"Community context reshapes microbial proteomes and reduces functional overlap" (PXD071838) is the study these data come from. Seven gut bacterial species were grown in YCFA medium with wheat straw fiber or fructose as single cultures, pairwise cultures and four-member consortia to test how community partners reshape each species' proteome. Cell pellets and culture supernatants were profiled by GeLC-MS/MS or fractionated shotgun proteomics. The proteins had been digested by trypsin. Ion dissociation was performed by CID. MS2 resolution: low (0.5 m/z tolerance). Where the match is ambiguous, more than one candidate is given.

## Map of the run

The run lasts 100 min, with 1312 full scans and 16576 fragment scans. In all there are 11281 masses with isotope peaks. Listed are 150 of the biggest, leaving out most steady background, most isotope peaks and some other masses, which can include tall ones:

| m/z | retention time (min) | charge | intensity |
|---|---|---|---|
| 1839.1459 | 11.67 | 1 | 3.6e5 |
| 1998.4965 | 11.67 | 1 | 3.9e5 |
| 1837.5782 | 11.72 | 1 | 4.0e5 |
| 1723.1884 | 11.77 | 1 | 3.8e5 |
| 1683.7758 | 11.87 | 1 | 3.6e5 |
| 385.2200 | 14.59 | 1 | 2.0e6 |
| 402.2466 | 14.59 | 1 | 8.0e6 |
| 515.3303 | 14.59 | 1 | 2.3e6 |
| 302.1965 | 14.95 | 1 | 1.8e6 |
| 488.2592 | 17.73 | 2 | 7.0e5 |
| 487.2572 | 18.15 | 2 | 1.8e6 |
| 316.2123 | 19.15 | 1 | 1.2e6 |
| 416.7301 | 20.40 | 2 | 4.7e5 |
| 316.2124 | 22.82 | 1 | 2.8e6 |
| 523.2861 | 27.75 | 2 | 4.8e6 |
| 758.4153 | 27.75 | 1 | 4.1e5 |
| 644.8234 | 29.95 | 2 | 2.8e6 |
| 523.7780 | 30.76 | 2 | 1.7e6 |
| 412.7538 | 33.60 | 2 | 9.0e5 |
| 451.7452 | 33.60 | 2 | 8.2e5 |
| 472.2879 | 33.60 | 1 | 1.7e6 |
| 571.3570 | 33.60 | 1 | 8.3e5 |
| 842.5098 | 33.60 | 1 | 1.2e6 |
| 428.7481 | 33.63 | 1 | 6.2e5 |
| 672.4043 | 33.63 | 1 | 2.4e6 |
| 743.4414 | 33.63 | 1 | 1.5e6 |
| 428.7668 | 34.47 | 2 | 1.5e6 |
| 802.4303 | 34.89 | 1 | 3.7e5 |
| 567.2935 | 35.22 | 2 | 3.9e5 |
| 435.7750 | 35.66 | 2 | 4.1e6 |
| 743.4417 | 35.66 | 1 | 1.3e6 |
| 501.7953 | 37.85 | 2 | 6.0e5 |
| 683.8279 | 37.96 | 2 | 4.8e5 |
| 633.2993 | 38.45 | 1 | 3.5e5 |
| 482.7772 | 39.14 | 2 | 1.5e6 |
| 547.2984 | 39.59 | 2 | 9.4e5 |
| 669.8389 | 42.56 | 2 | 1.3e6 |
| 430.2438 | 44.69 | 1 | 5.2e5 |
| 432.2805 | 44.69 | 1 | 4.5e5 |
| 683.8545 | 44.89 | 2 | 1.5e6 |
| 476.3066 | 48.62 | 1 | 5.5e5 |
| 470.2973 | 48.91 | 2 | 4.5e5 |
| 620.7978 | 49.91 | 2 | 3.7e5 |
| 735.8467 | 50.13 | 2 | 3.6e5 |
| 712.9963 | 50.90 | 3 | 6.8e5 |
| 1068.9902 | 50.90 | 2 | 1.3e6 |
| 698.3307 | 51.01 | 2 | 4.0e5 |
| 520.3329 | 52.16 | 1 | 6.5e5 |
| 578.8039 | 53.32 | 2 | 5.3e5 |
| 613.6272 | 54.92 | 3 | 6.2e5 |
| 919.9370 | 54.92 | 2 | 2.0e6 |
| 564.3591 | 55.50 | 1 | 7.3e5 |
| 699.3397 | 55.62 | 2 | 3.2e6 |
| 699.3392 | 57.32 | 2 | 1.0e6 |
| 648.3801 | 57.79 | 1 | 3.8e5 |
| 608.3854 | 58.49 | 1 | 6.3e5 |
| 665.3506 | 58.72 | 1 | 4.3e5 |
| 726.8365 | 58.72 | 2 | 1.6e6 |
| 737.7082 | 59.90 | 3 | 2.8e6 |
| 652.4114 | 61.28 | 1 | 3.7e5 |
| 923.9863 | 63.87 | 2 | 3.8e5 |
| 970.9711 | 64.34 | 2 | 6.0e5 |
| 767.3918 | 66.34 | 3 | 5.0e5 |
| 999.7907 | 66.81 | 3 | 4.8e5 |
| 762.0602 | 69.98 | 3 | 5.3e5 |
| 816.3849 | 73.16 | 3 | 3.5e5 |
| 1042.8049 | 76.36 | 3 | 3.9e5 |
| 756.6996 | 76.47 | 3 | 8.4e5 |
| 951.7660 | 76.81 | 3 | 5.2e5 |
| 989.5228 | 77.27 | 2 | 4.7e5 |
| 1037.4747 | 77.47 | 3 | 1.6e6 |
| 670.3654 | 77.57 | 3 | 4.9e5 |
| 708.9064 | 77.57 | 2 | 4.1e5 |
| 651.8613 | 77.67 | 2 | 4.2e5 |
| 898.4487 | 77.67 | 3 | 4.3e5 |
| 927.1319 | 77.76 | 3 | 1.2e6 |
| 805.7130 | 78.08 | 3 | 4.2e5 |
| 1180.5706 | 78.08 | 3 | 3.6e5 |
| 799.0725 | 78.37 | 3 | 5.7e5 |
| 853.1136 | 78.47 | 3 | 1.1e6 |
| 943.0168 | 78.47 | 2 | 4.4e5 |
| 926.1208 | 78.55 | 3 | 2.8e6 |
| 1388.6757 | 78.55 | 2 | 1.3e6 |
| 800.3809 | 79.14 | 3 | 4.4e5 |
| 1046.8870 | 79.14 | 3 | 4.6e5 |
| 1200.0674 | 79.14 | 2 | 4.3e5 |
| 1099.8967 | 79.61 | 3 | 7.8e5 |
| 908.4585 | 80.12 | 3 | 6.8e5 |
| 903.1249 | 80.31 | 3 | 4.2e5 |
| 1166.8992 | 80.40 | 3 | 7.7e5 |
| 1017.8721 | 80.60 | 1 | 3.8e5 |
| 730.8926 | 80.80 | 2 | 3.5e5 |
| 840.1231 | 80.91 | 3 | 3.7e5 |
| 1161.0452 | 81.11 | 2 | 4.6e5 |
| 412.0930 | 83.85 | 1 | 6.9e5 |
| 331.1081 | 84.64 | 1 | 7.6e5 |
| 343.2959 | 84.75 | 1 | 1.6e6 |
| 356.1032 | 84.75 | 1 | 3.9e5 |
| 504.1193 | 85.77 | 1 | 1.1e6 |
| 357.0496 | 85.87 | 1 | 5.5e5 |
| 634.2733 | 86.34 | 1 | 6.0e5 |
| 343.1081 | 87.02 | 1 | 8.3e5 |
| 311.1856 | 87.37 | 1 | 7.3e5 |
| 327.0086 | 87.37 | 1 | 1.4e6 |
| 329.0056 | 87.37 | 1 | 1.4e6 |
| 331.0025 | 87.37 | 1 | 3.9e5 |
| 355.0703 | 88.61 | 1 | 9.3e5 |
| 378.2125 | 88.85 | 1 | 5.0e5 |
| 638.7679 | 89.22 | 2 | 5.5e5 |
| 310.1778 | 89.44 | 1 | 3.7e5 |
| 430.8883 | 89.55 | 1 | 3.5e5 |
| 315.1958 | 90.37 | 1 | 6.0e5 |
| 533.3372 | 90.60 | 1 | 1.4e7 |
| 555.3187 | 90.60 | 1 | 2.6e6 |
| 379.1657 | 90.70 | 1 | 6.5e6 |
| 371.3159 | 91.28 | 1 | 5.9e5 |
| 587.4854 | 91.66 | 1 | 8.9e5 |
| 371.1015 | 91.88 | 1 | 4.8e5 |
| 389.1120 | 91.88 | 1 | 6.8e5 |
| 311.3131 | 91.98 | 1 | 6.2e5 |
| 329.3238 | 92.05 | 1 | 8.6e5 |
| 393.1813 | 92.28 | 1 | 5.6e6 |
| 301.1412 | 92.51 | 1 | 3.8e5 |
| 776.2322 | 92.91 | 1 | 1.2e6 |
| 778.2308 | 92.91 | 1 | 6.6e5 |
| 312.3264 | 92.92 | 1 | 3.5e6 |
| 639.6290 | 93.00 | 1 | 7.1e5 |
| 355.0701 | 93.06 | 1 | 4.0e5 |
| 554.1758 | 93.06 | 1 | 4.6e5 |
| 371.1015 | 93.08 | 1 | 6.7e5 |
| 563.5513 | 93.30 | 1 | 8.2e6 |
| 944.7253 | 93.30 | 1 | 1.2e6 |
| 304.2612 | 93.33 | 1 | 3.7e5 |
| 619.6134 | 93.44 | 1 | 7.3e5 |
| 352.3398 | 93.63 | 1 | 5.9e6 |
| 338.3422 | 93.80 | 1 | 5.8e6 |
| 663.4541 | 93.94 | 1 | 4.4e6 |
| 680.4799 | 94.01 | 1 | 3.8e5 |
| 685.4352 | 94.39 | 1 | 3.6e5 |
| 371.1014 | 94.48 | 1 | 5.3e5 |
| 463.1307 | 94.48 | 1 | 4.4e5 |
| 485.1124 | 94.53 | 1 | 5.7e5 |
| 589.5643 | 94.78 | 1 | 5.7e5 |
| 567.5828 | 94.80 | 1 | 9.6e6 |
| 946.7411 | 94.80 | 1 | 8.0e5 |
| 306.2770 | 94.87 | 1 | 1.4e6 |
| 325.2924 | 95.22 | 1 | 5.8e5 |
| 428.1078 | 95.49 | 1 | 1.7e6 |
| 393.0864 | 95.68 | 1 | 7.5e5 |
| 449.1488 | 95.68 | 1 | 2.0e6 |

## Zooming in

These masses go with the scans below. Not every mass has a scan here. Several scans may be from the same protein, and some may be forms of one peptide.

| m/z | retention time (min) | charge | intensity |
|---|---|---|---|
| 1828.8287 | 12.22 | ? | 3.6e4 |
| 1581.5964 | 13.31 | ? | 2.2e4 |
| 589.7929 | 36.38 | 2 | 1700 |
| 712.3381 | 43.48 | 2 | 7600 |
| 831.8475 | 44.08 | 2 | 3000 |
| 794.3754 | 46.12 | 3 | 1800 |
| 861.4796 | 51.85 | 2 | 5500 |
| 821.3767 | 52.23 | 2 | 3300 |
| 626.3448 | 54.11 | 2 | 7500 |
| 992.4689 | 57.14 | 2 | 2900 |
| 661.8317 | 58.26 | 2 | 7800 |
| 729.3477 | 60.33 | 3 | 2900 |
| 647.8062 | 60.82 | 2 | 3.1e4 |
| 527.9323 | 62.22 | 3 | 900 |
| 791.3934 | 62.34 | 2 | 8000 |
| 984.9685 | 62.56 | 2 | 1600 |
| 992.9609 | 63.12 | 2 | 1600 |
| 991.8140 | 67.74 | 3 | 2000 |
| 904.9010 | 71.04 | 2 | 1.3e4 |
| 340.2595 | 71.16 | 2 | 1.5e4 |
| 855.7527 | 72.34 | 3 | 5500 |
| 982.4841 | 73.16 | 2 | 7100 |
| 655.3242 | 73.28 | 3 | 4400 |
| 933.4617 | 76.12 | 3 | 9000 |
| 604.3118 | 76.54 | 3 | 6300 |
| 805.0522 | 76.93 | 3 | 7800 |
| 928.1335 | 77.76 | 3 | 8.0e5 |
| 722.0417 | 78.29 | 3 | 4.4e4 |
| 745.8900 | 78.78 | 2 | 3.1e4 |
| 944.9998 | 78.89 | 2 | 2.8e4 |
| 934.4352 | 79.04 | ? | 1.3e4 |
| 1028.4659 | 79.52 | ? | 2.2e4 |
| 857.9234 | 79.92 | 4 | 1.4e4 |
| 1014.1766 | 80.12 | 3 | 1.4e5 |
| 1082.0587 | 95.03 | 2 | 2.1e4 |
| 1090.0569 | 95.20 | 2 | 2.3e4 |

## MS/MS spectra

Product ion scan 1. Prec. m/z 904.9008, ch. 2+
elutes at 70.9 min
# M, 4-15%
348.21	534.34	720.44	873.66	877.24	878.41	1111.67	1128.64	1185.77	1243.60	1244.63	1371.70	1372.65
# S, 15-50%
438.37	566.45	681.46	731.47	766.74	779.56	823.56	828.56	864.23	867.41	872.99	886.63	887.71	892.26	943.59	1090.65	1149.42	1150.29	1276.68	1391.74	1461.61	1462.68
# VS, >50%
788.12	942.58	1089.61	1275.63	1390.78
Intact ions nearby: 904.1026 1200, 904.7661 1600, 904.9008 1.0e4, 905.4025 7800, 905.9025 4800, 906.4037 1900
Top hit: YALADWM(ox)NFDQGSFK
Confidence: almost certain
From: Carbon starvation protein CstA (SAMN02745229_01550, A0A1M5YL85, Butyrivibrio fibrisolvens)
Matched peaks:
| m/z | ion |
|---|---|
| 438.37 | y4 |
| 566.45 | y5 |
| 681.46 | y6 |
| 828.56 | y7 |
| 942.58 | y8 |
| 1089.61 | y9 |
| 1275.63 | y10 |
| 1390.78 | y11 |
| 1461.61 | y12 |
| 731.47 | y12^2 |
| 788.12 | y13^2 |
| 823.56 | y14^2 |
| 348.21 | b3 |
| 534.34 | b5 |
| 720.44 | b6 |
| 867.41 | b7 |
| 1128.64 | b9 |
| 1243.60 | b10 |
| 1371.70 | b11 |
| 1111.67 | b9-17 |
| 943.59 | y8 13C |
| 1090.65 | y9 13C |
| 1276.68 | y10 13C |
| 1391.74 | y11 13C |
| 1462.68 | y12 13C |

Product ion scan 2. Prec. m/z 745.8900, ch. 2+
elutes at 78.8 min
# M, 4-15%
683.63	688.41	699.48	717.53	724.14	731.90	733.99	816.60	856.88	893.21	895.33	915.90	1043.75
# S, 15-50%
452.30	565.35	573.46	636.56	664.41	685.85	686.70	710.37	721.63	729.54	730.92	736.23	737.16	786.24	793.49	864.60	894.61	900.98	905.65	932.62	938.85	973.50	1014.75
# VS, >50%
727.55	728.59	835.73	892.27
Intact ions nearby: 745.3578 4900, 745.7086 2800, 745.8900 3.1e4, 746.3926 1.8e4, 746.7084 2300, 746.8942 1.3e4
Top hit: unassigned

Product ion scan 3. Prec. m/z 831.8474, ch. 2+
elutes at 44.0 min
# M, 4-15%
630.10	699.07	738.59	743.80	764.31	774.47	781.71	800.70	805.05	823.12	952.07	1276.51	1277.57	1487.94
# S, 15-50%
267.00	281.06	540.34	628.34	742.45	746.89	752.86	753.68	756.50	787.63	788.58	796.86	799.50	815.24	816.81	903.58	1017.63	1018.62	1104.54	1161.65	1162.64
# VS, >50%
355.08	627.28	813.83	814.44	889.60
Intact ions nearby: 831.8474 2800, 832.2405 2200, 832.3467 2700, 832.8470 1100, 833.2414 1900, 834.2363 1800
Top hit: GTLDDGSQFDSSYDR
Confidence: almost certain
From: peptidylprolyl isomerase (SAMN02745229_01931, A0A1M5Z2U0, Butyrivibrio fibrisolvens)
Matched peaks:
| m/z | ion |
|---|---|
| 540.34 | y4 |
| 627.28 | y5 |
| 742.45 | y6 |
| 889.60 | y7 |
| 1017.63 | y8 |
| 1104.54 | y9 |
| 1161.65 | y10 |
| 1276.51 | y11 |
| 752.86 | y13^2 |
| 774.47 | b8 |
| 630.10 | y11-18^2 |
| 756.50 | b8-18 |
| 903.58 | b9-18 |
| 823.12 | precursor-18^2 |

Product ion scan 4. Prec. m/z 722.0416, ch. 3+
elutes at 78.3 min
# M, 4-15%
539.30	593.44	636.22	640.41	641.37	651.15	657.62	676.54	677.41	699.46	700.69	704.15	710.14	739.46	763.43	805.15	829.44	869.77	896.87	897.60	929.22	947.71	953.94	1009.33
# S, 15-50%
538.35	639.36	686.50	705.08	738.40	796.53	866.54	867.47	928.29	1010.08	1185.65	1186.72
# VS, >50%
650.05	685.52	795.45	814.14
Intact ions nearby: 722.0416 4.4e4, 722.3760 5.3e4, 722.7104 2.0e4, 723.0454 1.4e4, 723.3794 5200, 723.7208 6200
Top hit: DGSLNAGTLVAADIAGVTEVYK
Confidence: highly likely
From: Histidinol dehydrogenase (hisD, A0A1M5ZGF0, Butyrivibrio fibrisolvens)
Matched peaks:
| m/z | ion |
|---|---|
| 538.35 | y4 |
| 639.36 | y5 |
| 738.40 | y6 |
| 795.45 | y7 |
| 866.54 | y8 |
| 896.87 | y18^2 |
| 829.44 | b9 |
| 1185.65 | b13 |
| 593.44 | b13^2 |
| 650.05 | b14^2 |
| 685.52 | b15^2 |
| 763.43 | b17^2 |
| 814.14 | b18^2 |
| 928.29 | b20^2 |
| 676.54 | b15-18^2 |
| 705.08 | b16-18^2 |
| 805.15 | b18-18^2 |
| 539.30 | y4 13C |
| 640.41 | y5 13C |
| 739.46 | y6 13C |
| 796.53 | y7 13C |
| 867.47 | y8 13C |
| 1186.72 | b13 13C |

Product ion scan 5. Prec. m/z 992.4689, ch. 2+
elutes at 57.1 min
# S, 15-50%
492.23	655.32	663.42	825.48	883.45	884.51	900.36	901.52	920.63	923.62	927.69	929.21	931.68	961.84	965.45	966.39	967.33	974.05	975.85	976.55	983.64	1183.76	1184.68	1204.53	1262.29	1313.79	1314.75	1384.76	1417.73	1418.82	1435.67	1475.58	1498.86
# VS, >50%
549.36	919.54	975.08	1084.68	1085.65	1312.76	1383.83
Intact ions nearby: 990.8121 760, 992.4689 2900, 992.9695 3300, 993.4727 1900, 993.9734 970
Top hit: NNGDSIAEVTGTYLGPTM(ox)K
Confidence: highly likely
From: Carbon starvation protein CstA (SAMN02745229_01550, A0A1M5YL85, Butyrivibrio fibrisolvens)
Matched peaks:
| m/z | ion |
|---|---|
| 492.23 | y4 |
| 549.36 | y5 |
| 825.48 | y7 |
| 1084.68 | y10 |
| 1183.76 | y11 |
| 1312.76 | y12 |
| 1383.83 | y13 |
| 900.36 | b9 |
| 1435.67 | b14 |
| 655.32 | b7-17 |
| 883.45 | b9-17 |
| 1417.73 | b14-18 |
| 1475.58 | b15-17 |
| 901.52 | b9 13C |
| 1085.65 | y10 13C |
| 1184.68 | y11 13C |
| 1313.79 | y12 13C |
| 1384.76 | y13 13C |
| 1418.82 | b14-18 13C |

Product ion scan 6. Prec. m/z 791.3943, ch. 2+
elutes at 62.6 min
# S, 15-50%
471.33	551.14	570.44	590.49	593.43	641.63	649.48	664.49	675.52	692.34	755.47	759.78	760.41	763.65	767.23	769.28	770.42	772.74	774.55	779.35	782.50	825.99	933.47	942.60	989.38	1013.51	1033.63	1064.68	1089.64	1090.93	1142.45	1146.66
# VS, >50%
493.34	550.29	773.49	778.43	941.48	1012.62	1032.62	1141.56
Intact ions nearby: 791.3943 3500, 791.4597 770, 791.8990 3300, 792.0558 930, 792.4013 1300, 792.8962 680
Top hit: VDILEAYEVGGAAM(ox)K
Confidence: almost certain
From: Pyrophosphate--fructose 6-phosphate 1-phosphotransferase (pfp, A0A1M5YL93, Butyrivibrio fibrisolvens)
Matched peaks:
| m/z | ion |
|---|---|
| 493.34 | y5 |
| 550.29 | y6 |
| 649.48 | y7 |
| 778.43 | y8 |
| 941.48 | y9 |
| 471.33 | y9^2 |
| 1012.62 | y10 |
| 1141.56 | y11 |
| 570.44 | b5 |
| 933.47 | b8 |
| 1032.62 | b9 |
| 1089.64 | b10 |
| 1146.66 | b11 |
| 760.41 | y8-18 |
| 782.50 | precursor-18^2 |
| 551.14 | y6 13C |
| 779.35 | y8 13C |
| 942.60 | y9 13C |
| 1013.51 | y10 13C |
| 1033.63 | b9 13C |
| 1142.45 | y11 13C |

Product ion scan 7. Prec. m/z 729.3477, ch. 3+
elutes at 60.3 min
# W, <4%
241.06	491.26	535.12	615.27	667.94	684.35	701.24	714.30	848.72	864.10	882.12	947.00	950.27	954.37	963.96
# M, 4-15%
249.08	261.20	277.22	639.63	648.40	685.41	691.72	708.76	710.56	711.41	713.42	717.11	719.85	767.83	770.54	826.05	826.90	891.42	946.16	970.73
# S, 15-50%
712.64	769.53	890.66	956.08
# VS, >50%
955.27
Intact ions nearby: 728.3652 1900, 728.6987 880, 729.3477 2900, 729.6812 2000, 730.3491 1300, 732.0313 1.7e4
Top hit: LYEELLM(ox)DEEGLKDTENK picked at isotope +1
Confidence: highly likely
From: NDP-sugar epimerase, includes UDP-GlcNAc-inverting 4,6-dehydratase FlaA1 and capsular polysaccharide biosynthesis protein EpsC (SAMN02745229_01352, A0A1M5XVI3, Butyrivibrio fibrisolvens)
Matched peaks:
| m/z | ion |
|---|---|
| 261.20 | y2 |
| 491.26 | y4 |
| 639.63 | y11^2 |
| 712.64 | y12^2 |
| 769.53 | y13^2 |
| 826.05 | y14^2 |
| 890.66 | y15^2 |
| 955.27 | y16^2 |
| 277.22 | b2 |
| 535.12 | b4 |
| 648.40 | b5 |
| 946.16 | y16-18^2 |

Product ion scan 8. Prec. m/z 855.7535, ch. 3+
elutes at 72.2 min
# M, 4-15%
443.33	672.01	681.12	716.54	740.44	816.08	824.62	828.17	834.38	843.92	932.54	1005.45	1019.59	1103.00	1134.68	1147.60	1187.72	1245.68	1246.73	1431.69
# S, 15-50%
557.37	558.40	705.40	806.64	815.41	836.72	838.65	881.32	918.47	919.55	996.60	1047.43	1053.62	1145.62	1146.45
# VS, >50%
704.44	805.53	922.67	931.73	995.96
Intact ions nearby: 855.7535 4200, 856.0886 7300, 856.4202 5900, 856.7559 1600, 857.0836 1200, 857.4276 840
Top hit: SGAQVGGGEFQQVDASELTFPLAEK
Confidence: highly likely
From: Putative aldouronate transport system substrate-binding protein (SAMN02745229_01001, A0A1M5WCF6, Butyrivibrio fibrisolvens)
Matched peaks:
| m/z | ion |
|---|---|
| 557.37 | y5 |
| 704.44 | y6 |
| 805.53 | y7 |
| 918.47 | y8 |
| 1047.43 | y9 |
| 1134.68 | y10 |
| 838.65 | y15^2 |
| 1146.45 | b12 |
| 1245.68 | b13 |
| 681.12 | b14^2 |
| 1431.69 | b15 |
| 716.54 | b15^2 |
| 824.62 | b17^2 |
| 881.32 | b18^2 |
| 931.73 | b19^2 |
| 1145.62 | b23^2 |
| 1187.72 | y11-18 |
| 672.01 | b14-18^2 |
| 815.41 | b17-18^2 |
| 922.67 | b19-18^2 |
| 443.33 | b5 or y4-17 |
| 995.96 | b20-18^2 or y18-18^2 |
| 1005.45 | y18^2 or b20^2 |
| 558.40 | y5 13C |
| 705.40 | y6 13C |
| 806.64 | y7 13C |
| 919.55 | y8 13C |
| 1147.60 | b12 13C |
| 1246.73 | b13 13C |

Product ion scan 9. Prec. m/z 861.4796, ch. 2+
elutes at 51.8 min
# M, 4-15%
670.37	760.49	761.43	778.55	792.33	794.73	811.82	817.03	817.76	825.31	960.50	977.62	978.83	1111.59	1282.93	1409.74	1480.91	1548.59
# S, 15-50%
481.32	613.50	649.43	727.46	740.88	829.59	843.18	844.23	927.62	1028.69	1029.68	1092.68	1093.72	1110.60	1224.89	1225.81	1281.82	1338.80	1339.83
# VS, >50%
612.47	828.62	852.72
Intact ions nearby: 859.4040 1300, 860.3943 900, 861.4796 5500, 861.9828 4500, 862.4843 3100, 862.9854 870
Top hit: QIAAGGPVTVTDPNIIR
Confidence: almost certain
From: NDP-sugar epimerase, includes UDP-GlcNAc-inverting 4,6-dehydratase FlaA1 and capsular polysaccharide biosynthesis protein EpsC (SAMN02745229_01352, A0A1M5XVI3, Butyrivibrio fibrisolvens)
Matched peaks:
| m/z | ion |
|---|---|
| 612.47 | y5 |
| 727.46 | y6 |
| 828.62 | y7 |
| 927.62 | y8 |
| 1028.69 | y9 |
| 1224.89 | y11 |
| 1281.82 | y12 |
| 1338.80 | y13 |
| 1409.74 | y14 |
| 1480.91 | y15 |
| 1110.60 | b12 |
| 481.32 | b6-17 |
| 778.55 | b9-17 |
| 977.62 | b11-18 |
| 1092.68 | b12-18 |
| 852.72 | precursor-18^2 |
| 613.50 | y5 13C |
| 829.59 | y7 13C |
| 1029.68 | y9 13C |
| 1093.72 | b12-18 13C |
| 1111.59 | b12 13C |
| 1225.81 | y11 13C |
| 1282.93 | y12 13C |
| 1339.83 | y13 13C |

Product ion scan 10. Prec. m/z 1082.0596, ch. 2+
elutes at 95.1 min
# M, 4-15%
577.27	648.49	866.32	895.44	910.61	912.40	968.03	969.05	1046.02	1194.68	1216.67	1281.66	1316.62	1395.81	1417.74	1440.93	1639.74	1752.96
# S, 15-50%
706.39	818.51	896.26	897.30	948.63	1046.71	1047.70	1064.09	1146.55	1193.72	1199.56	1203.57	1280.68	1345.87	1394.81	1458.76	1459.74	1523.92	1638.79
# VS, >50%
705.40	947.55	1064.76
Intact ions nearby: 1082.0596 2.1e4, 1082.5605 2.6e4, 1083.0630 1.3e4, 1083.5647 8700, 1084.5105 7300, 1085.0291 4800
Top hit: INALLDENSFVEIGAMVTAR
Confidence: almost certain
From: Acetyl-CoA carboxylase, carboxyltransferase component (SAMN02745229_02303, A0A1M5ZIK5, Butyrivibrio fibrisolvens)
Matched peaks:
| m/z | ion |
|---|---|
| 577.27 | y5 |
| 648.49 | y6 |
| 705.40 | y7 |
| 818.51 | y8 |
| 947.55 | y9 |
| 1046.71 | y10 |
| 1193.72 | y11 |
| 1280.68 | y12 |
| 1394.81 | y13 |
| 1523.92 | y14 |
| 1638.79 | y15 |
| 1216.67 | b11 |
| 1458.76 | b13 |
| 1199.56 | b11-17 |
| 706.39 | y7 13C |
| 948.63 | y9 13C |
| 1047.70 | y10 13C |
| 1194.68 | y11 13C |
| 1281.66 | y12 13C |
| 1395.81 | y13 13C |
| 1459.74 | b13 13C |
| 1639.74 | y15 13C |

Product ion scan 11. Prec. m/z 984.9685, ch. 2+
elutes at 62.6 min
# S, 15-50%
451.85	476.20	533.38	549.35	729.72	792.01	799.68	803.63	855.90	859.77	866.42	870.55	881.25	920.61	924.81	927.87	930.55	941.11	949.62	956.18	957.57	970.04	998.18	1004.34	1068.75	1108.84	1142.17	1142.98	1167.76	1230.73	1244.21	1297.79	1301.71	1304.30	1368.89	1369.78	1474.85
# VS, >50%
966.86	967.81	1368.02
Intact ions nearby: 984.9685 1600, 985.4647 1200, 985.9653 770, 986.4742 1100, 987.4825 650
Top hit: NN(deam)GDSIAEVTGTYLGPTMK
Confidence: about even
Also possible: NNGDSIAEVTGTYLGPTMK picked at isotope +1 - less likely
From: Carbon starvation protein CstA (SAMN02745229_01550, A0A1M5YL85, Butyrivibrio fibrisolvens), if the peptide is right
Matched peaks (best match):
| m/z | ion |
|---|---|
| 533.38 | y5 |
| 1068.75 | y10 |
| 1167.76 | y11 |
| 1368.02 | y13 |
| 870.55 | y17^2 |
| 949.62 | y9-18 |
| 1368.89 | y13 13C |

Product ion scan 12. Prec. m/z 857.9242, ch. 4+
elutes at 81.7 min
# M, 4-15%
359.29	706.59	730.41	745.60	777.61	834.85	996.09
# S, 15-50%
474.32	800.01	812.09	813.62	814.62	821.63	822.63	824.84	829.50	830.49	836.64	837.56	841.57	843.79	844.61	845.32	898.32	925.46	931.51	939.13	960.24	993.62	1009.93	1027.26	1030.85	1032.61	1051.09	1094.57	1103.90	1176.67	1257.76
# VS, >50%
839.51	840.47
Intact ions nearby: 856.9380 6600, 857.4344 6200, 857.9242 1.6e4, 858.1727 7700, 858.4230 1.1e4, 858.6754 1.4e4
Top hit: no confident match

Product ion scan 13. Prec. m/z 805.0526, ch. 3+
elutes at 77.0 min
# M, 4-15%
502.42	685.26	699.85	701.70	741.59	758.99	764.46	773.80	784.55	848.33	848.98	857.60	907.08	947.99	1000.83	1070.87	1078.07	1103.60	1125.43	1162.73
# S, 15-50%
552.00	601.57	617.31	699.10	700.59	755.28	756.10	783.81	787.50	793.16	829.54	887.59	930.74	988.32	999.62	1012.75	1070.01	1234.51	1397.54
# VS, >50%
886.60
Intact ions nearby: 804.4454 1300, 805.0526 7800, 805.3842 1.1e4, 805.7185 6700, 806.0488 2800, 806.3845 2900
Top hit: QFYDGGAEHDMYIGEVVEIIK
Confidence: almost certain
From: Flavin reductase like domain-containing protein (SAMN02745229_00462, A0A1M5T1F5, Butyrivibrio fibrisolvens)
Matched peaks:
| m/z | ion |
|---|---|
| 502.42 | y4 |
| 601.57 | y5 |
| 700.59 | y6 |
| 829.54 | y7 |
| 886.60 | y8 |
| 999.62 | y9 |
| 1162.73 | y10 |
| 773.80 | y13^2 |
| 930.74 | y17^2 |
| 988.32 | y18^2 |
| 1070.01 | y19^2 |
| 793.16 | b14^2 |
| 857.60 | b15^2 |
| 907.08 | b16^2 |
| 552.00 | b10-18^2 |
| 1234.51 | b11-17 |
| 617.31 | b11-18^2 |
| 1397.54 | b12-17 |
| 699.10 | b12-18^2 |
| 764.46 | b13^2 or y13-18^2 |
| 701.70 | y6 13C |
| 887.59 | y8 13C |

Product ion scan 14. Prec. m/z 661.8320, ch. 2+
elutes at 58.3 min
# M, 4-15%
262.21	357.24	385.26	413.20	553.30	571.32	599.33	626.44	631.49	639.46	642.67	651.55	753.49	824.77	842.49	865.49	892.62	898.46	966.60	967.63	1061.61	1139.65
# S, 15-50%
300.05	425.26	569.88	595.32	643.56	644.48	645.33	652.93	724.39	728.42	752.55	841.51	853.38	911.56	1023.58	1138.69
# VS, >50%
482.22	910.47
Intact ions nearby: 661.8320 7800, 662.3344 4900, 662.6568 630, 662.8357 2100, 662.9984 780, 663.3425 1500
Top hit: AIDIGEELGYSR
Confidence: almost certain
From: Iron (Metal) dependent repressor, DtxR family (SAMN02745229_00084, A0A1M5PSE2, Butyrivibrio fibrisolvens)
Matched peaks:
| m/z | ion |
|---|---|
| 262.21 | y2 |
| 425.26 | y3 |
| 482.22 | y4 |
| 595.32 | y5 |
| 724.39 | y6 |
| 853.38 | y7 |
| 910.47 | y8 |
| 1023.58 | y9 |
| 1138.69 | y10 |
| 569.88 | y10^2 |
| 626.44 | y11^2 |
| 300.05 | b3 |
| 413.20 | b4 |
| 599.33 | b6 |
| 728.42 | b7 |
| 841.51 | b8 |
| 898.46 | b9 |
| 1061.61 | b10 |
| 385.26 | a4 |
| 571.32 | a6 |
| 652.93 | precursor-18^2 |
| 842.49 | b8 13C |
| 911.56 | y8 13C |
| 1139.65 | y10 13C |

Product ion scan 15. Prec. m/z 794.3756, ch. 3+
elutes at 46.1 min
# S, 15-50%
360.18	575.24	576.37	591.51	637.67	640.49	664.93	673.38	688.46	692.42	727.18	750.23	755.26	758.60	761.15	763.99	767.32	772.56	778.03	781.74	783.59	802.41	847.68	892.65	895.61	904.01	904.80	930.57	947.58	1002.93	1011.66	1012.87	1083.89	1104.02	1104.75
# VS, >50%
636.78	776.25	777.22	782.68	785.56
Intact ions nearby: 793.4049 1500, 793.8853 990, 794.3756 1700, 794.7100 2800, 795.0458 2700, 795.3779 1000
Top hit: RLPDGYDTM(ox)LTGDGANLSQGQR
Confidence: highly likely
From: ATP-binding cassette, subfamily B (SAMN02745229_00582, A0A1M5TP35, Butyrivibrio fibrisolvens)
Matched peaks:
| m/z | ion |
|---|---|
| 360.18 | y3 |
| 575.24 | y5 |
| 688.46 | y6 |
| 802.41 | y7 |
| 930.57 | y9 |
| 782.68 | y15^2 |
| 640.49 | b11^2 |
| 755.26 | b14^2 |
| 847.68 | b16^2 |
| 904.01 | b17^2 |
| 947.58 | b18^2 |
| 1011.66 | b19^2 |
| 1104.02 | b21^2 or y21-18^2 |
| 576.37 | y5 13C |

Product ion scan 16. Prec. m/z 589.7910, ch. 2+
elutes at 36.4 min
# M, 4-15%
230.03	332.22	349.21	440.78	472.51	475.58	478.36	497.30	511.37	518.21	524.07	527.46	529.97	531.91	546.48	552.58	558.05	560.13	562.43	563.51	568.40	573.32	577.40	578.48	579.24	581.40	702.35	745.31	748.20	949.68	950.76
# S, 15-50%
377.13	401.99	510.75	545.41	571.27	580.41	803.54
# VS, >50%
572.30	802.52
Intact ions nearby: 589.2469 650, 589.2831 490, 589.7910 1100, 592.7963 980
Top hit: SAAFPQVTSDR
Confidence: highly likely
From: Xylan 1,4-beta-xylosidase (SAMN02745229_03693, A0A1M6EAK6, Butyrivibrio fibrisolvens)
Matched peaks:
| m/z | ion |
|---|---|
| 478.36 | y4 |
| 577.40 | y5 |
| 802.52 | y7 |
| 401.99 | y7^2 |
| 949.68 | y8 |
| 475.58 | y8^2 |
| 510.75 | y9^2 |
| 349.21 | a4 |
| 377.13 | y3 or b4 |
| 580.41 | precursor-18^2 |
| 578.48 | y5 13C |
| 803.54 | y7 13C |

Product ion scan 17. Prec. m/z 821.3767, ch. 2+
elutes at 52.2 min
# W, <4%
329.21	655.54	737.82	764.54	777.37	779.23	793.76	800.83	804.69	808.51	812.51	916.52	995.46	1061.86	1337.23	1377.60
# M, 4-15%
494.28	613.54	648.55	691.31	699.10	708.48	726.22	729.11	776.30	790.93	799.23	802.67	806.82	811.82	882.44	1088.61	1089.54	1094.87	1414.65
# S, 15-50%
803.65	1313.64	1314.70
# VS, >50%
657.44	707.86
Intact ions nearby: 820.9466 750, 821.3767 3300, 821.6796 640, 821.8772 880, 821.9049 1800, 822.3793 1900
Top hit: NITPQN(deam)GSFTSGFDR
Confidence: highly likely
From: Putative aldouronate transport system substrate-binding protein (SAMN02745229_01001, A0A1M5WCF6, Butyrivibrio fibrisolvens)
Matched peaks:
| m/z | ion |
|---|---|
| 494.28 | y4 |
| 916.52 | y8 |
| 1088.61 | y10 |
| 1313.64 | y12 |
| 657.44 | y12^2 |
| 1414.65 | y13 |
| 707.86 | y13^2 |
| 764.54 | y14^2 |
| 329.21 | b3 |
| 648.55 | y12-18^2 |
| 699.10 | y13-18^2 |
| 1089.54 | y10 13C |
| 1314.70 | y12 13C |

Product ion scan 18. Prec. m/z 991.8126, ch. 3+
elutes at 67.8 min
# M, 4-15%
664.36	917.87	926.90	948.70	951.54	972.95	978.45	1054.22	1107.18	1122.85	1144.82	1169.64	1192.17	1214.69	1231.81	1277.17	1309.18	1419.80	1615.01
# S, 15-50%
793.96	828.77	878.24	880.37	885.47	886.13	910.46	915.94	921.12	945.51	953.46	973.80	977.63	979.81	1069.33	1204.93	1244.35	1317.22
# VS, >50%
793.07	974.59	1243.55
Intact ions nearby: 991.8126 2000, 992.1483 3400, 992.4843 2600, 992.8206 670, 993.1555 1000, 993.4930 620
Top hit: DILFGSEEELANAPVNEEAEKAGAEAAAK
Confidence: highly likely
From: Hybrid cluster protein-associated redox disulfide domain-containing protein (SAMN02745229_01504, A0A1M5YHV0, Butyrivibrio fibrisolvens)
Matched peaks:
| m/z | ion |
|---|---|
| 945.51 | y10 |
| 793.07 | y16^2 |
| 828.77 | y17^2 |
| 885.47 | y18^2 |
| 921.12 | y19^2 |
| 977.63 | y20^2 |
| 1214.69 | y24^2 |
| 878.24 | y26^3 |
| 915.94 | y27^3 |
| 979.81 | b18^2 |
| 1243.55 | y25^2 or b24^2 |

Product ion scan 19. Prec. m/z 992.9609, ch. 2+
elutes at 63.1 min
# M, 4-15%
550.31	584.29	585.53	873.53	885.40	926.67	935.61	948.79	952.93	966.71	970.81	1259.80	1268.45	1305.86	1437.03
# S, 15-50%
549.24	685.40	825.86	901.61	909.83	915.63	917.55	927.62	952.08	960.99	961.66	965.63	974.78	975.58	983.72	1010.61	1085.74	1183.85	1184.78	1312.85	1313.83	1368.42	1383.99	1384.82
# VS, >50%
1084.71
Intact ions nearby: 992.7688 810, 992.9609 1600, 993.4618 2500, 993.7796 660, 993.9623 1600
Against scan 5, this peptide measures about 0.98 Da heavier. Shared peaks include scan 5's y10, y11, y12 and y13.
Top hit: NN(deam)GDSIAEVTGTYLGPTM(ox)K
Confidence: highly likely
Also possible: N(deam)NGDSIAEVTGTYLGPTM(ox)K - less likely
From: Carbon starvation protein CstA (SAMN02745229_01550, A0A1M5YL85, Butyrivibrio fibrisolvens)
Matched peaks (best match):
| m/z | ion |
|---|---|
| 926.67 | y8 |
| 983.72 | y9 |
| 1084.71 | y10 |
| 1183.85 | y11 |
| 1312.85 | y12 |
| 1383.99 | y13 |
| 901.61 | b9 |
| 965.63 | y9-18 |
| 1305.86 | b13-18 |
| 966.71 | y9-18 13C |
| 1085.74 | y10 13C |
| 1184.78 | y11 13C |
| 1313.83 | y12 13C |
| 1384.82 | y13 13C |

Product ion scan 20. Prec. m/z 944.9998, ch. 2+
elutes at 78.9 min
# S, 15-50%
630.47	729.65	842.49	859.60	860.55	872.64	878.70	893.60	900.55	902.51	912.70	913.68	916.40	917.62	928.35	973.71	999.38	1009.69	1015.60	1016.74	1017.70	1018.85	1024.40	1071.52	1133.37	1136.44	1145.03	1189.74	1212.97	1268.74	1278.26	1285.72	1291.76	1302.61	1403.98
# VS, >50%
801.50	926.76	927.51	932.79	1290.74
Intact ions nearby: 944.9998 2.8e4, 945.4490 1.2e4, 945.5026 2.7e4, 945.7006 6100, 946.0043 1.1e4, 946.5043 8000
Top hit: EGADLITTDMLVGEIIAK
Confidence: highly likely
From: Hybrid cluster protein-associated redox disulfide domain-containing protein (SAMN02745229_01504, A0A1M5YHV0, Butyrivibrio fibrisolvens)
Matched peaks:
| m/z | ion |
|---|---|
| 630.47 | y6 |
| 729.65 | y7 |
| 842.49 | y8 |
| 973.71 | y9 |
| 1189.74 | y11 |
| 1290.74 | y12 |
| 1403.98 | y13 |
| 801.50 | b8 |
| 916.40 | b9 |
| 1291.76 | y12 13C |

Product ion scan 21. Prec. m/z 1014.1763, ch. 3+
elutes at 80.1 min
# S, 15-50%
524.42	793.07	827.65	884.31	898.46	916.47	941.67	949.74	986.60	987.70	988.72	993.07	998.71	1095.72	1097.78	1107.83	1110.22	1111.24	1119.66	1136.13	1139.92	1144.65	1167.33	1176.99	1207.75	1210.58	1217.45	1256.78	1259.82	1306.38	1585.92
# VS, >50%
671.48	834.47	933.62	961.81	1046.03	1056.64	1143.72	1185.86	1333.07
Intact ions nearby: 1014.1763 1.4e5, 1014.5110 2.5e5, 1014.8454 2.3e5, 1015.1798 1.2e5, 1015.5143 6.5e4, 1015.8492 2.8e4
Top hit: SLENFDGAVADPALALSILSDNGVFFETK
Confidence: highly likely
From: Acetyl-CoA carboxylase, carboxyltransferase component (SAMN02745229_02303, A0A1M5ZIK5, Butyrivibrio fibrisolvens)
Matched peaks:
| m/z | ion |
|---|---|
| 524.42 | y4 |
| 671.48 | y5 |
| 827.65 | y7 |
| 941.67 | y8 |
| 1056.64 | y9 |
| 1143.72 | y10 |
| 1256.78 | y11 |
| 961.81 | y18^2 |
| 1139.92 | y22^2 |
| 834.47 | b8 |
| 933.62 | b9 |
| 1119.66 | b11 |
| 793.07 | b16^2 |
| 949.74 | b19^2 |
| 993.07 | b20^2 |
| 1107.83 | b22^2 |
| 1136.13 | b23^2 |
| 1185.86 | b24^2 |
| 1333.07 | b26^2 |
| 986.60 | b10-18 |
| 884.31 | b18-18^2 |
| 1176.99 | b24-18^2 |
| 1144.65 | y10 13C |

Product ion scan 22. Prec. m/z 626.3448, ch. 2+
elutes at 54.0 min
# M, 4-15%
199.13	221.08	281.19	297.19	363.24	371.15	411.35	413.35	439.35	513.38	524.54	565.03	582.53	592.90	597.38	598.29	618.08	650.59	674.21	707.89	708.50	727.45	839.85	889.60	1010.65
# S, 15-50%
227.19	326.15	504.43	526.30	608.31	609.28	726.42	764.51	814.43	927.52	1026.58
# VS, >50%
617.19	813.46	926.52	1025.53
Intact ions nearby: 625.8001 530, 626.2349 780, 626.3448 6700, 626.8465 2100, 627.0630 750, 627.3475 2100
Top hit: LLVLSEAYTDK
Confidence: almost certain
From: Uncharacterized protein (SAMN02745229_01646, A0A1M5YPI9, Butyrivibrio fibrisolvens)
Matched peaks:
| m/z | ion |
|---|---|
| 363.24 | y3 |
| 597.38 | y5 |
| 813.46 | y7 |
| 926.52 | y8 |
| 1025.53 | y9 |
| 513.38 | y9^2 |
| 227.19 | b2 |
| 326.15 | b3 |
| 439.35 | b4 |
| 889.60 | b8 |
| 504.43 | y9-18^2 |
| 199.13 | a2 |
| 411.35 | a4 |
| 526.30 | y4 or b5 |
| 726.42 | y6 or b7 |
| 617.19 | precursor-18^2 |
| 814.43 | y7 13C |
| 927.52 | y8 13C |
| 1026.58 | y9 13C |

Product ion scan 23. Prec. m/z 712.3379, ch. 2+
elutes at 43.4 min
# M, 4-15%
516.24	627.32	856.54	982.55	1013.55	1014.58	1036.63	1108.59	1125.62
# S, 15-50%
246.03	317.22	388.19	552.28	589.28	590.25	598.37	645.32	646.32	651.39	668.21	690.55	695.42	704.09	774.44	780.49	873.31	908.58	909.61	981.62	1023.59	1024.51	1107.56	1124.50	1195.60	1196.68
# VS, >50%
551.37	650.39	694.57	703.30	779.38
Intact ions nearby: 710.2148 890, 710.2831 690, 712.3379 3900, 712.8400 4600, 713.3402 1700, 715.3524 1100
Top hit: LDATDEEVYAAAR
Confidence: almost certain
From: ATP-binding cassette, subfamily B (SAMN02745229_00582, A0A1M5TP35, Butyrivibrio fibrisolvens)
Matched peaks:
| m/z | ion |
|---|---|
| 246.03 | y2 |
| 317.22 | y3 |
| 388.19 | y4 |
| 551.37 | y5 |
| 650.39 | y6 |
| 779.38 | y7 |
| 908.58 | y8 |
| 1023.59 | y9 |
| 1124.50 | y10 |
| 1195.60 | y11 |
| 598.37 | y11^2 |
| 516.24 | b5 |
| 645.32 | b6 |
| 774.44 | b7 |
| 873.31 | b8 |
| 1036.63 | b9 |
| 1107.56 | b10 |
| 627.32 | b6-18 |
| 703.30 | precursor-18^2 |
| 552.28 | y5 13C |
| 651.39 | y6 13C |
| 780.49 | y7 13C |
| 909.61 | y8 13C |
| 1024.51 | y9 13C |
| 1125.62 | y10 13C |

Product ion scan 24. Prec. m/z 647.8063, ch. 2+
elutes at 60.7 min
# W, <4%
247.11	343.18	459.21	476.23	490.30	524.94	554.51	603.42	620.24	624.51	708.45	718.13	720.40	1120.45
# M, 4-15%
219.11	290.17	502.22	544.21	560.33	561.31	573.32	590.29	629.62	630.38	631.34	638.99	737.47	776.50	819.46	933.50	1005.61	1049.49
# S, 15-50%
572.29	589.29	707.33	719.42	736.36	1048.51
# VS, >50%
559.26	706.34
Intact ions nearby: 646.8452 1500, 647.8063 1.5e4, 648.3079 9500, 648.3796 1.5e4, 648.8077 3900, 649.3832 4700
Top hit: FVDNIFGPDDR
Confidence: almost certain
From: Carbon starvation protein CstA (SAMN02745229_01550, A0A1M5YL85, Butyrivibrio fibrisolvens)
Matched peaks:
| m/z | ion |
|---|---|
| 290.17 | y2 |
| 502.22 | y4 |
| 559.26 | y5 |
| 706.34 | y6 |
| 819.46 | y7 |
| 933.50 | y8 |
| 1048.51 | y9 |
| 524.94 | y9^2 |
| 247.11 | b2 |
| 476.23 | b4 |
| 589.29 | b5 |
| 736.36 | b6 |
| 1005.61 | b9 |
| 1120.45 | b10 |
| 459.21 | b4-17 |
| 572.29 | b5-17 |
| 719.42 | b6-17 |
| 776.50 | b7-17 |
| 219.11 | a2 |
| 638.99 | precursor-18^2 |
| 560.33 | y5 13C |
| 573.32 | b5-17 13C |
| 590.29 | b5 13C |
| 707.33 | y6 13C |
| 720.40 | b6-17 13C |
| 737.47 | b6 13C |
| 1049.49 | y9 13C |

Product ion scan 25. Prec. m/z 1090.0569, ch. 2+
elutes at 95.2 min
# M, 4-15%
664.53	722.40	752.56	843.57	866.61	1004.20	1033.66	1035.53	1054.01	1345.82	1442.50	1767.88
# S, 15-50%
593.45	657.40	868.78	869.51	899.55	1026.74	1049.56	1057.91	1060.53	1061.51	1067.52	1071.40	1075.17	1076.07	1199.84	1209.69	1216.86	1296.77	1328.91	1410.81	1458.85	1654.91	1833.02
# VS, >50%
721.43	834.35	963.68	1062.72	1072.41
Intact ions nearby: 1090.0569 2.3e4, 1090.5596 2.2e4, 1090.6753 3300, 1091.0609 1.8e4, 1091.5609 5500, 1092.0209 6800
Relative to scan 10, this peptide measures about 15.99 Da heavier. The peaks in common include that scan's b11 and b13. Shifted by that mass: scan 10's y5 to 593.45, y6 to 664.53, y7 to 721.43, y8 to 834.35, y9 to 963.68.
Top hit: INALLDENSFVEIGAM(ox)VTAR
Confidence: almost certain
From: Acetyl-CoA carboxylase, carboxyltransferase component (SAMN02745229_02303, A0A1M5ZIK5, Butyrivibrio fibrisolvens)
Matched peaks:
| m/z | ion |
|---|---|
| 593.45 | y5 |
| 664.53 | y6 |
| 721.43 | y7 |
| 834.35 | y8 |
| 963.68 | y9 |
| 1062.72 | y10 |
| 1209.69 | y11 |
| 1296.77 | y12 |
| 1410.81 | y13 |
| 1654.91 | y15 |
| 1767.88 | y16 |
| 1033.66 | y19^2 |
| 1216.86 | b11 |
| 1345.82 | b12 |
| 1458.85 | b13 |
| 1833.02 | b17 |
| 752.56 | b7-17 |
| 866.61 | b8-17 |
| 722.40 | y7 13C |

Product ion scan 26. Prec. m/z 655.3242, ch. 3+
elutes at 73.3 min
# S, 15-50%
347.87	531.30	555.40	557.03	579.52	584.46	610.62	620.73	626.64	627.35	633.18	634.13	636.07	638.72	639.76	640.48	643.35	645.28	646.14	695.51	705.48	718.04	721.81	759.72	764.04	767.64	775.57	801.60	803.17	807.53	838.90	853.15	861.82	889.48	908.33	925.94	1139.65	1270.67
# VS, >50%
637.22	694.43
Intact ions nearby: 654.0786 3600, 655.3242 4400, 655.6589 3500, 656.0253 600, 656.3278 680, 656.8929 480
Top hit: AGIVDVAGDEETIYNEIR
Confidence: highly likely
From: Acetyl-CoA carboxylase, carboxyltransferase component (SAMN02745229_02303, A0A1M5ZIK5, Butyrivibrio fibrisolvens)
Matched peaks:
| m/z | ion |
|---|---|
| 531.30 | y4 |
| 694.43 | y5 |
| 347.87 | y5^2 |
| 807.53 | y6 |
| 908.33 | y7 |
| 705.48 | y12^2 |
| 861.82 | y15^2 |
| 555.40 | b6 |
| 579.52 | b12^2 |
| 1270.67 | b13 |
| 636.07 | b13^2 |
| 838.90 | b16^2 |
| 853.15 | y15-18^2 |
| 626.64 | b7 or b13-18^2 |
| 695.51 | y5 13C |

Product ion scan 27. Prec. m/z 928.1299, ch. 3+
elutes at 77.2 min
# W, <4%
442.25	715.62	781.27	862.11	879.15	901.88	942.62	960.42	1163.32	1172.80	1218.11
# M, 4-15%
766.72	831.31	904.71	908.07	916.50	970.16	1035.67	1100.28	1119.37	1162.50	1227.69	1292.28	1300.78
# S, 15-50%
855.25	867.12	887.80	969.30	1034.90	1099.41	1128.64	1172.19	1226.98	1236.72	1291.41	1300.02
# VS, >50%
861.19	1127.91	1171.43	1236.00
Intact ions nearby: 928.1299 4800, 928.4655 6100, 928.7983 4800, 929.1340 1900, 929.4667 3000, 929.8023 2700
Top hit: ALQESGEMYLETIYVLSQTHTNVR
Confidence: almost certain
From: Iron (Metal) dependent repressor, DtxR family (SAMN02745229_00084, A0A1M5PSE2, Butyrivibrio fibrisolvens)
Matched peaks:
| m/z | ion |
|---|---|
| 855.25 | y7 |
| 942.62 | y8 |
| 766.72 | y13^2 |
| 831.31 | y14^2 |
| 887.80 | y15^2 |
| 969.30 | y16^2 |
| 1034.90 | y17^2 |
| 1099.41 | y18^2 |
| 1127.91 | y19^2 |
| 1171.43 | y20^2 |
| 781.27 | y20^3 |
| 1236.00 | y21^2 |
| 1300.02 | y22^2 |
| 867.12 | y22^3 |
| 904.71 | y23^3 |
| 442.25 | b4 |
| 1226.98 | y21-18^2 or y21-17^2 |

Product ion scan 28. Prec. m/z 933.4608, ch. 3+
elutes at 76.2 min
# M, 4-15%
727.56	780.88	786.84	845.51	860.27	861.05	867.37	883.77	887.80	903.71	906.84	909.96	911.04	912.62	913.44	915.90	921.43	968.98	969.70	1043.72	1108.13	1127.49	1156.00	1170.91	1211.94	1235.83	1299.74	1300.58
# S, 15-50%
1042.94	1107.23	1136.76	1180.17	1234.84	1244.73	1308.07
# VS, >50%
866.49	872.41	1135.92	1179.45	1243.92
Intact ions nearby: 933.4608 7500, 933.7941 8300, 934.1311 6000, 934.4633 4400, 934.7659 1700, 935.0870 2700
Compared with scan 27, this peptide measures about 15.99 Da heavier. The peaks in common include that scan's y15^2 and y16^2. Moved by the same mass, divided by the ion's charge: that scan's y17^2 to 1042.94, y18^2 to 1107.23, y19^2 to 1135.92, y20^2 to 1179.45, y21^2 to 1243.92.
Top hit: ALQESGEM(ox)YLETIYVLSQTHTNVR
Confidence: highly likely
From: Iron (Metal) dependent repressor, DtxR family (SAMN02745229_00084, A0A1M5PSE2, Butyrivibrio fibrisolvens)
Matched peaks:
| m/z | ion |
|---|---|
| 727.56 | y6 |
| 887.80 | y15^2 |
| 968.98 | y16^2 |
| 1042.94 | y17^2 |
| 1107.23 | y18^2 |
| 1135.92 | y19^2 |
| 1179.45 | y20^2 |
| 1243.92 | y21^2 |
| 1308.07 | y22^2 |
| 909.96 | y23^3 |
| 1299.74 | y11-18 |
| 872.41 | b15^2 or y22^3 |

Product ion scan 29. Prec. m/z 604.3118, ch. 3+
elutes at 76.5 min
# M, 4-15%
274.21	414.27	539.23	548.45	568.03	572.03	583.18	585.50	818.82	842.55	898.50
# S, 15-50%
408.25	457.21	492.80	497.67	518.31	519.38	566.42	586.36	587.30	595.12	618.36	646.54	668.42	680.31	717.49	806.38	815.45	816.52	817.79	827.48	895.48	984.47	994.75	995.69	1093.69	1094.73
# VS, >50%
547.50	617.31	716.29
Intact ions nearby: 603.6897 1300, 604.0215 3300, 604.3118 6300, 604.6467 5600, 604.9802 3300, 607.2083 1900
Top hit: LQEATDALAAFGEIYAK
Confidence: highly likely
From: Acetyl-CoA carboxylase, carboxyltransferase component (SAMN02745229_02303, A0A1M5ZIK5, Butyrivibrio fibrisolvens)
Matched peaks:
| m/z | ion |
|---|---|
| 680.31 | y6 |
| 827.48 | y7 |
| 898.50 | y8 |
| 842.55 | b8 |
| 457.21 | b9^2 |
| 984.47 | b10 |
| 492.80 | b10^2 |
| 566.42 | b11^2 |
| 595.12 | b12^2 |
| 716.29 | b14^2 |
| 414.27 | y7^2 or a4 |

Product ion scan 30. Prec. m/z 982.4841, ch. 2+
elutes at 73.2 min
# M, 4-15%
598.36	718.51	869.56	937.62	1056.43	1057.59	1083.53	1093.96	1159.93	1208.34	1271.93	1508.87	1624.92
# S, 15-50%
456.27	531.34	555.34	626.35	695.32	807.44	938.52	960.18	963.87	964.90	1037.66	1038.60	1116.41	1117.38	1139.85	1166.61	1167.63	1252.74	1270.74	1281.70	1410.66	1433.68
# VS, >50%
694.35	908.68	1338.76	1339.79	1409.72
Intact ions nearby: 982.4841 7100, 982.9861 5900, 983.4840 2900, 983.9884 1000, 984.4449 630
Same neutral mass as scan 26, at another charge and at about the same time. The peaks in common include scan 26's b6, b13, y4, y5, y6 and y7.
Top hit: AGIVDVAGDEETIYNEIR
Confidence: almost certain
From: Acetyl-CoA carboxylase, carboxyltransferase component (SAMN02745229_02303, A0A1M5ZIK5, Butyrivibrio fibrisolvens)
Matched peaks:
| m/z | ion |
|---|---|
| 531.34 | y4 |
| 694.35 | y5 |
| 807.44 | y6 |
| 908.68 | y7 |
| 1037.66 | y8 |
| 1166.61 | y9 |
| 1281.70 | y10 |
| 1338.76 | y11 |
| 1409.72 | y12 |
| 1508.87 | y13 |
| 456.27 | b5 |
| 555.34 | b6 |
| 626.35 | b7 |
| 1056.43 | b11 |
| 1270.74 | b13 |
| 1433.68 | b14 |
| 1038.60 | b11-18 |
| 1252.74 | b13-18 |
| 598.36 | a7 |
| 695.32 | y5 13C |
| 1271.93 | b13 13C |
| 1339.79 | y11 13C |
| 1410.66 | y12 13C |

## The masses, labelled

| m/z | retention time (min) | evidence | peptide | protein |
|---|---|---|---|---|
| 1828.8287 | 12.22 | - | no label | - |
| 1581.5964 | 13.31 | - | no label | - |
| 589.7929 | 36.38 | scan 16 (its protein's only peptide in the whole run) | SAAFPQVTSDR | Xylan 1,4-beta-xylosidase (A0A1M6EAK6) (rests on one peptide) |
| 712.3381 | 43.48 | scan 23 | LDATDEEVYAAAR | ATP-binding cassette, subfamily B (A0A1M5TP35) |
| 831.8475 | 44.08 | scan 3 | GTLDDGSQFDSSYDR | peptidylprolyl isomerase (A0A1M5Z2U0) |
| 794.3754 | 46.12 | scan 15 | RLPDGYDTM(ox)LTGDGANLSQGQR | ATP-binding cassette, subfamily B (A0A1M5TP35) |
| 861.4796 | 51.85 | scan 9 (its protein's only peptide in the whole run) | QIAAGGPVTVTDPNIIR | NDP-sugar epimerase, includes UDP-GlcNAc-inverting 4,6-dehydratase FlaA1 and capsular polysaccharide biosynthesis protein EpsC (A0A1M5XVI3) (rests on one peptide) |
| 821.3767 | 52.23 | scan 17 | NITPQN(deam)GSFTSGFDR | Putative aldouronate transport system substrate-binding protein (A0A1M5WCF6) |
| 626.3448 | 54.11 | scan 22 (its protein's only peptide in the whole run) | LLVLSEAYTDK | Uncharacterized protein (A0A1M5YPI9) (rests on one peptide) |
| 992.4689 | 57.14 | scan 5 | NNGDSIAEVTGTYLGPTM(ox)K | Carbon starvation protein CstA (A0A1M5YL85) |
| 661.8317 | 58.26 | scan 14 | AIDIGEELGYSR | Iron (Metal) dependent repressor, DtxR family (A0A1M5PSE2) |
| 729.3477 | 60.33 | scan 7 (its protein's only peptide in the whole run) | LYEELLM(ox)DEEGLKDTENK picked at isotope +1 | NDP-sugar epimerase, includes UDP-GlcNAc-inverting 4,6-dehydratase FlaA1 and capsular polysaccharide biosynthesis protein EpsC (A0A1M5XVI3) (rests on one peptide) |
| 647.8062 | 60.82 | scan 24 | FVDNIFGPDDR | Carbon starvation protein CstA (A0A1M5YL85) |
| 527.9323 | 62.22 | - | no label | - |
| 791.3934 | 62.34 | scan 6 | VDILEAYEVGGAAM(ox)K | pfp |
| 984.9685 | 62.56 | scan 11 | NN(deam)GDSIAEVTGTYLGPTMK (uncertain) | Carbon starvation protein CstA (A0A1M5YL85), if the peptide is right |
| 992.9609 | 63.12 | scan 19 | NN(deam)GDSIAEVTGTYLGPTM(ox)K (site uncertain) | Carbon starvation protein CstA (A0A1M5YL85) |
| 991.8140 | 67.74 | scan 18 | DILFGSEEELANAPVNEEAEKAGAEAAAK | Hybrid cluster protein-associated redox disulfide domain-containing protein (A0A1M5YHV0) |
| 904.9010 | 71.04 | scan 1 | YALADWM(ox)NFDQGSFK | Carbon starvation protein CstA (A0A1M5YL85) |
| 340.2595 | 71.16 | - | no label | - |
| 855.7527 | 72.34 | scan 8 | SGAQVGGGEFQQVDASELTFPLAEK | Putative aldouronate transport system substrate-binding protein (A0A1M5WCF6) |
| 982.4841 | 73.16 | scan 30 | AGIVDVAGDEETIYNEIR | Acetyl-CoA carboxylase, carboxyltransferase component (A0A1M5ZIK5) |
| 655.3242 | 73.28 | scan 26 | AGIVDVAGDEETIYNEIR | Acetyl-CoA carboxylase, carboxyltransferase component (A0A1M5ZIK5) |
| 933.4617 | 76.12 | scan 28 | ALQESGEM(ox)YLETIYVLSQTHTNVR | Iron (Metal) dependent repressor, DtxR family (A0A1M5PSE2) |
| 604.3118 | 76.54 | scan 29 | LQEATDALAAFGEIYAK | Acetyl-CoA carboxylase, carboxyltransferase component (A0A1M5ZIK5) |
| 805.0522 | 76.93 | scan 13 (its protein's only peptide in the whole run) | QFYDGGAEHDMYIGEVVEIIK | Flavin reductase like domain-containing protein (A0A1M5T1F5) (rests on one peptide) |
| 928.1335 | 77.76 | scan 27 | ALQESGEMYLETIYVLSQTHTNVR | Iron (Metal) dependent repressor, DtxR family (A0A1M5PSE2) |
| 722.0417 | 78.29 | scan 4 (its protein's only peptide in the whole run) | DGSLNAGTLVAADIAGVTEVYK | hisD (rests on one peptide) |
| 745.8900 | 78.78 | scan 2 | no label | - |
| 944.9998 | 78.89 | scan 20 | EGADLITTDMLVGEIIAK | Hybrid cluster protein-associated redox disulfide domain-containing protein (A0A1M5YHV0) |
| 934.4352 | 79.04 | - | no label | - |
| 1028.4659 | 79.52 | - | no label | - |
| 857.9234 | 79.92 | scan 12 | no label | - |
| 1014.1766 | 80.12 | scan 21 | SLENFDGAVADPALALSILSDNGVFFETK | Acetyl-CoA carboxylase, carboxyltransferase component (A0A1M5ZIK5) |
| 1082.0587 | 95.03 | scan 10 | INALLDENSFVEIGAMVTAR | Acetyl-CoA carboxylase, carboxyltransferase component (A0A1M5ZIK5) |
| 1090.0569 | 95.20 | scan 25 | INALLDENSFVEIGAM(ox)VTAR | Acetyl-CoA carboxylase, carboxyltransferase component (A0A1M5ZIK5) |

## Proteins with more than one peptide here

- Scans 1, 5, 19 and 24: 3 peptides of Carbon starvation protein CstA (SAMN02745229_01550, A0A1M5YL85, Butyrivibrio fibrisolvens). These scans cover residues 21-31, 105-123 and 353-367 of its 499 residues. Scan 11 may belong here too.
- Scans 7 and 9: 2 peptides of NDP-sugar epimerase, includes UDP-GlcNAc-inverting 4,6-dehydratase FlaA1 and capsular polysaccharide biosynthesis protein EpsC (SAMN02745229_01352, A0A1M5XVI3, Butyrivibrio fibrisolvens). These scans cover residues 476-492 and 559-576 of its 649 residues.
- Scans 8 and 17: 2 peptides of Putative aldouronate transport system substrate-binding protein (SAMN02745229_01001, A0A1M5WCF6, Butyrivibrio fibrisolvens). These scans cover residues 28-52 and 353-367 of its 555 residues.
- Scans 10, 21, 25, 26, 29 and 30: 4 peptides of Acetyl-CoA carboxylase, carboxyltransferase component (SAMN02745229_02303, A0A1M5ZIK5, Butyrivibrio fibrisolvens). These scans cover residues 11-30, 105-121, 190-207 and 233-261 of its 473 residues.
- Scans 14, 27 and 28: 2 peptides of Iron (Metal) dependent repressor, DtxR family (SAMN02745229_00084, A0A1M5PSE2, Butyrivibrio fibrisolvens). These scans cover residues 2-37 of its 124 residues.
- Scans 15 and 23: 2 peptides of ATP-binding cassette, subfamily B (SAMN02745229_00582, A0A1M5TP35, Butyrivibrio fibrisolvens). These scans cover residues 524-536 and 546-567 of its 665 residues.
- Scans 18 and 20: 2 peptides of Hybrid cluster protein-associated redox disulfide domain-containing protein (SAMN02745229_01504, A0A1M5YHV0, Butyrivibrio fibrisolvens). These scans cover residues 5-33 and 45-62 of its 115 residues.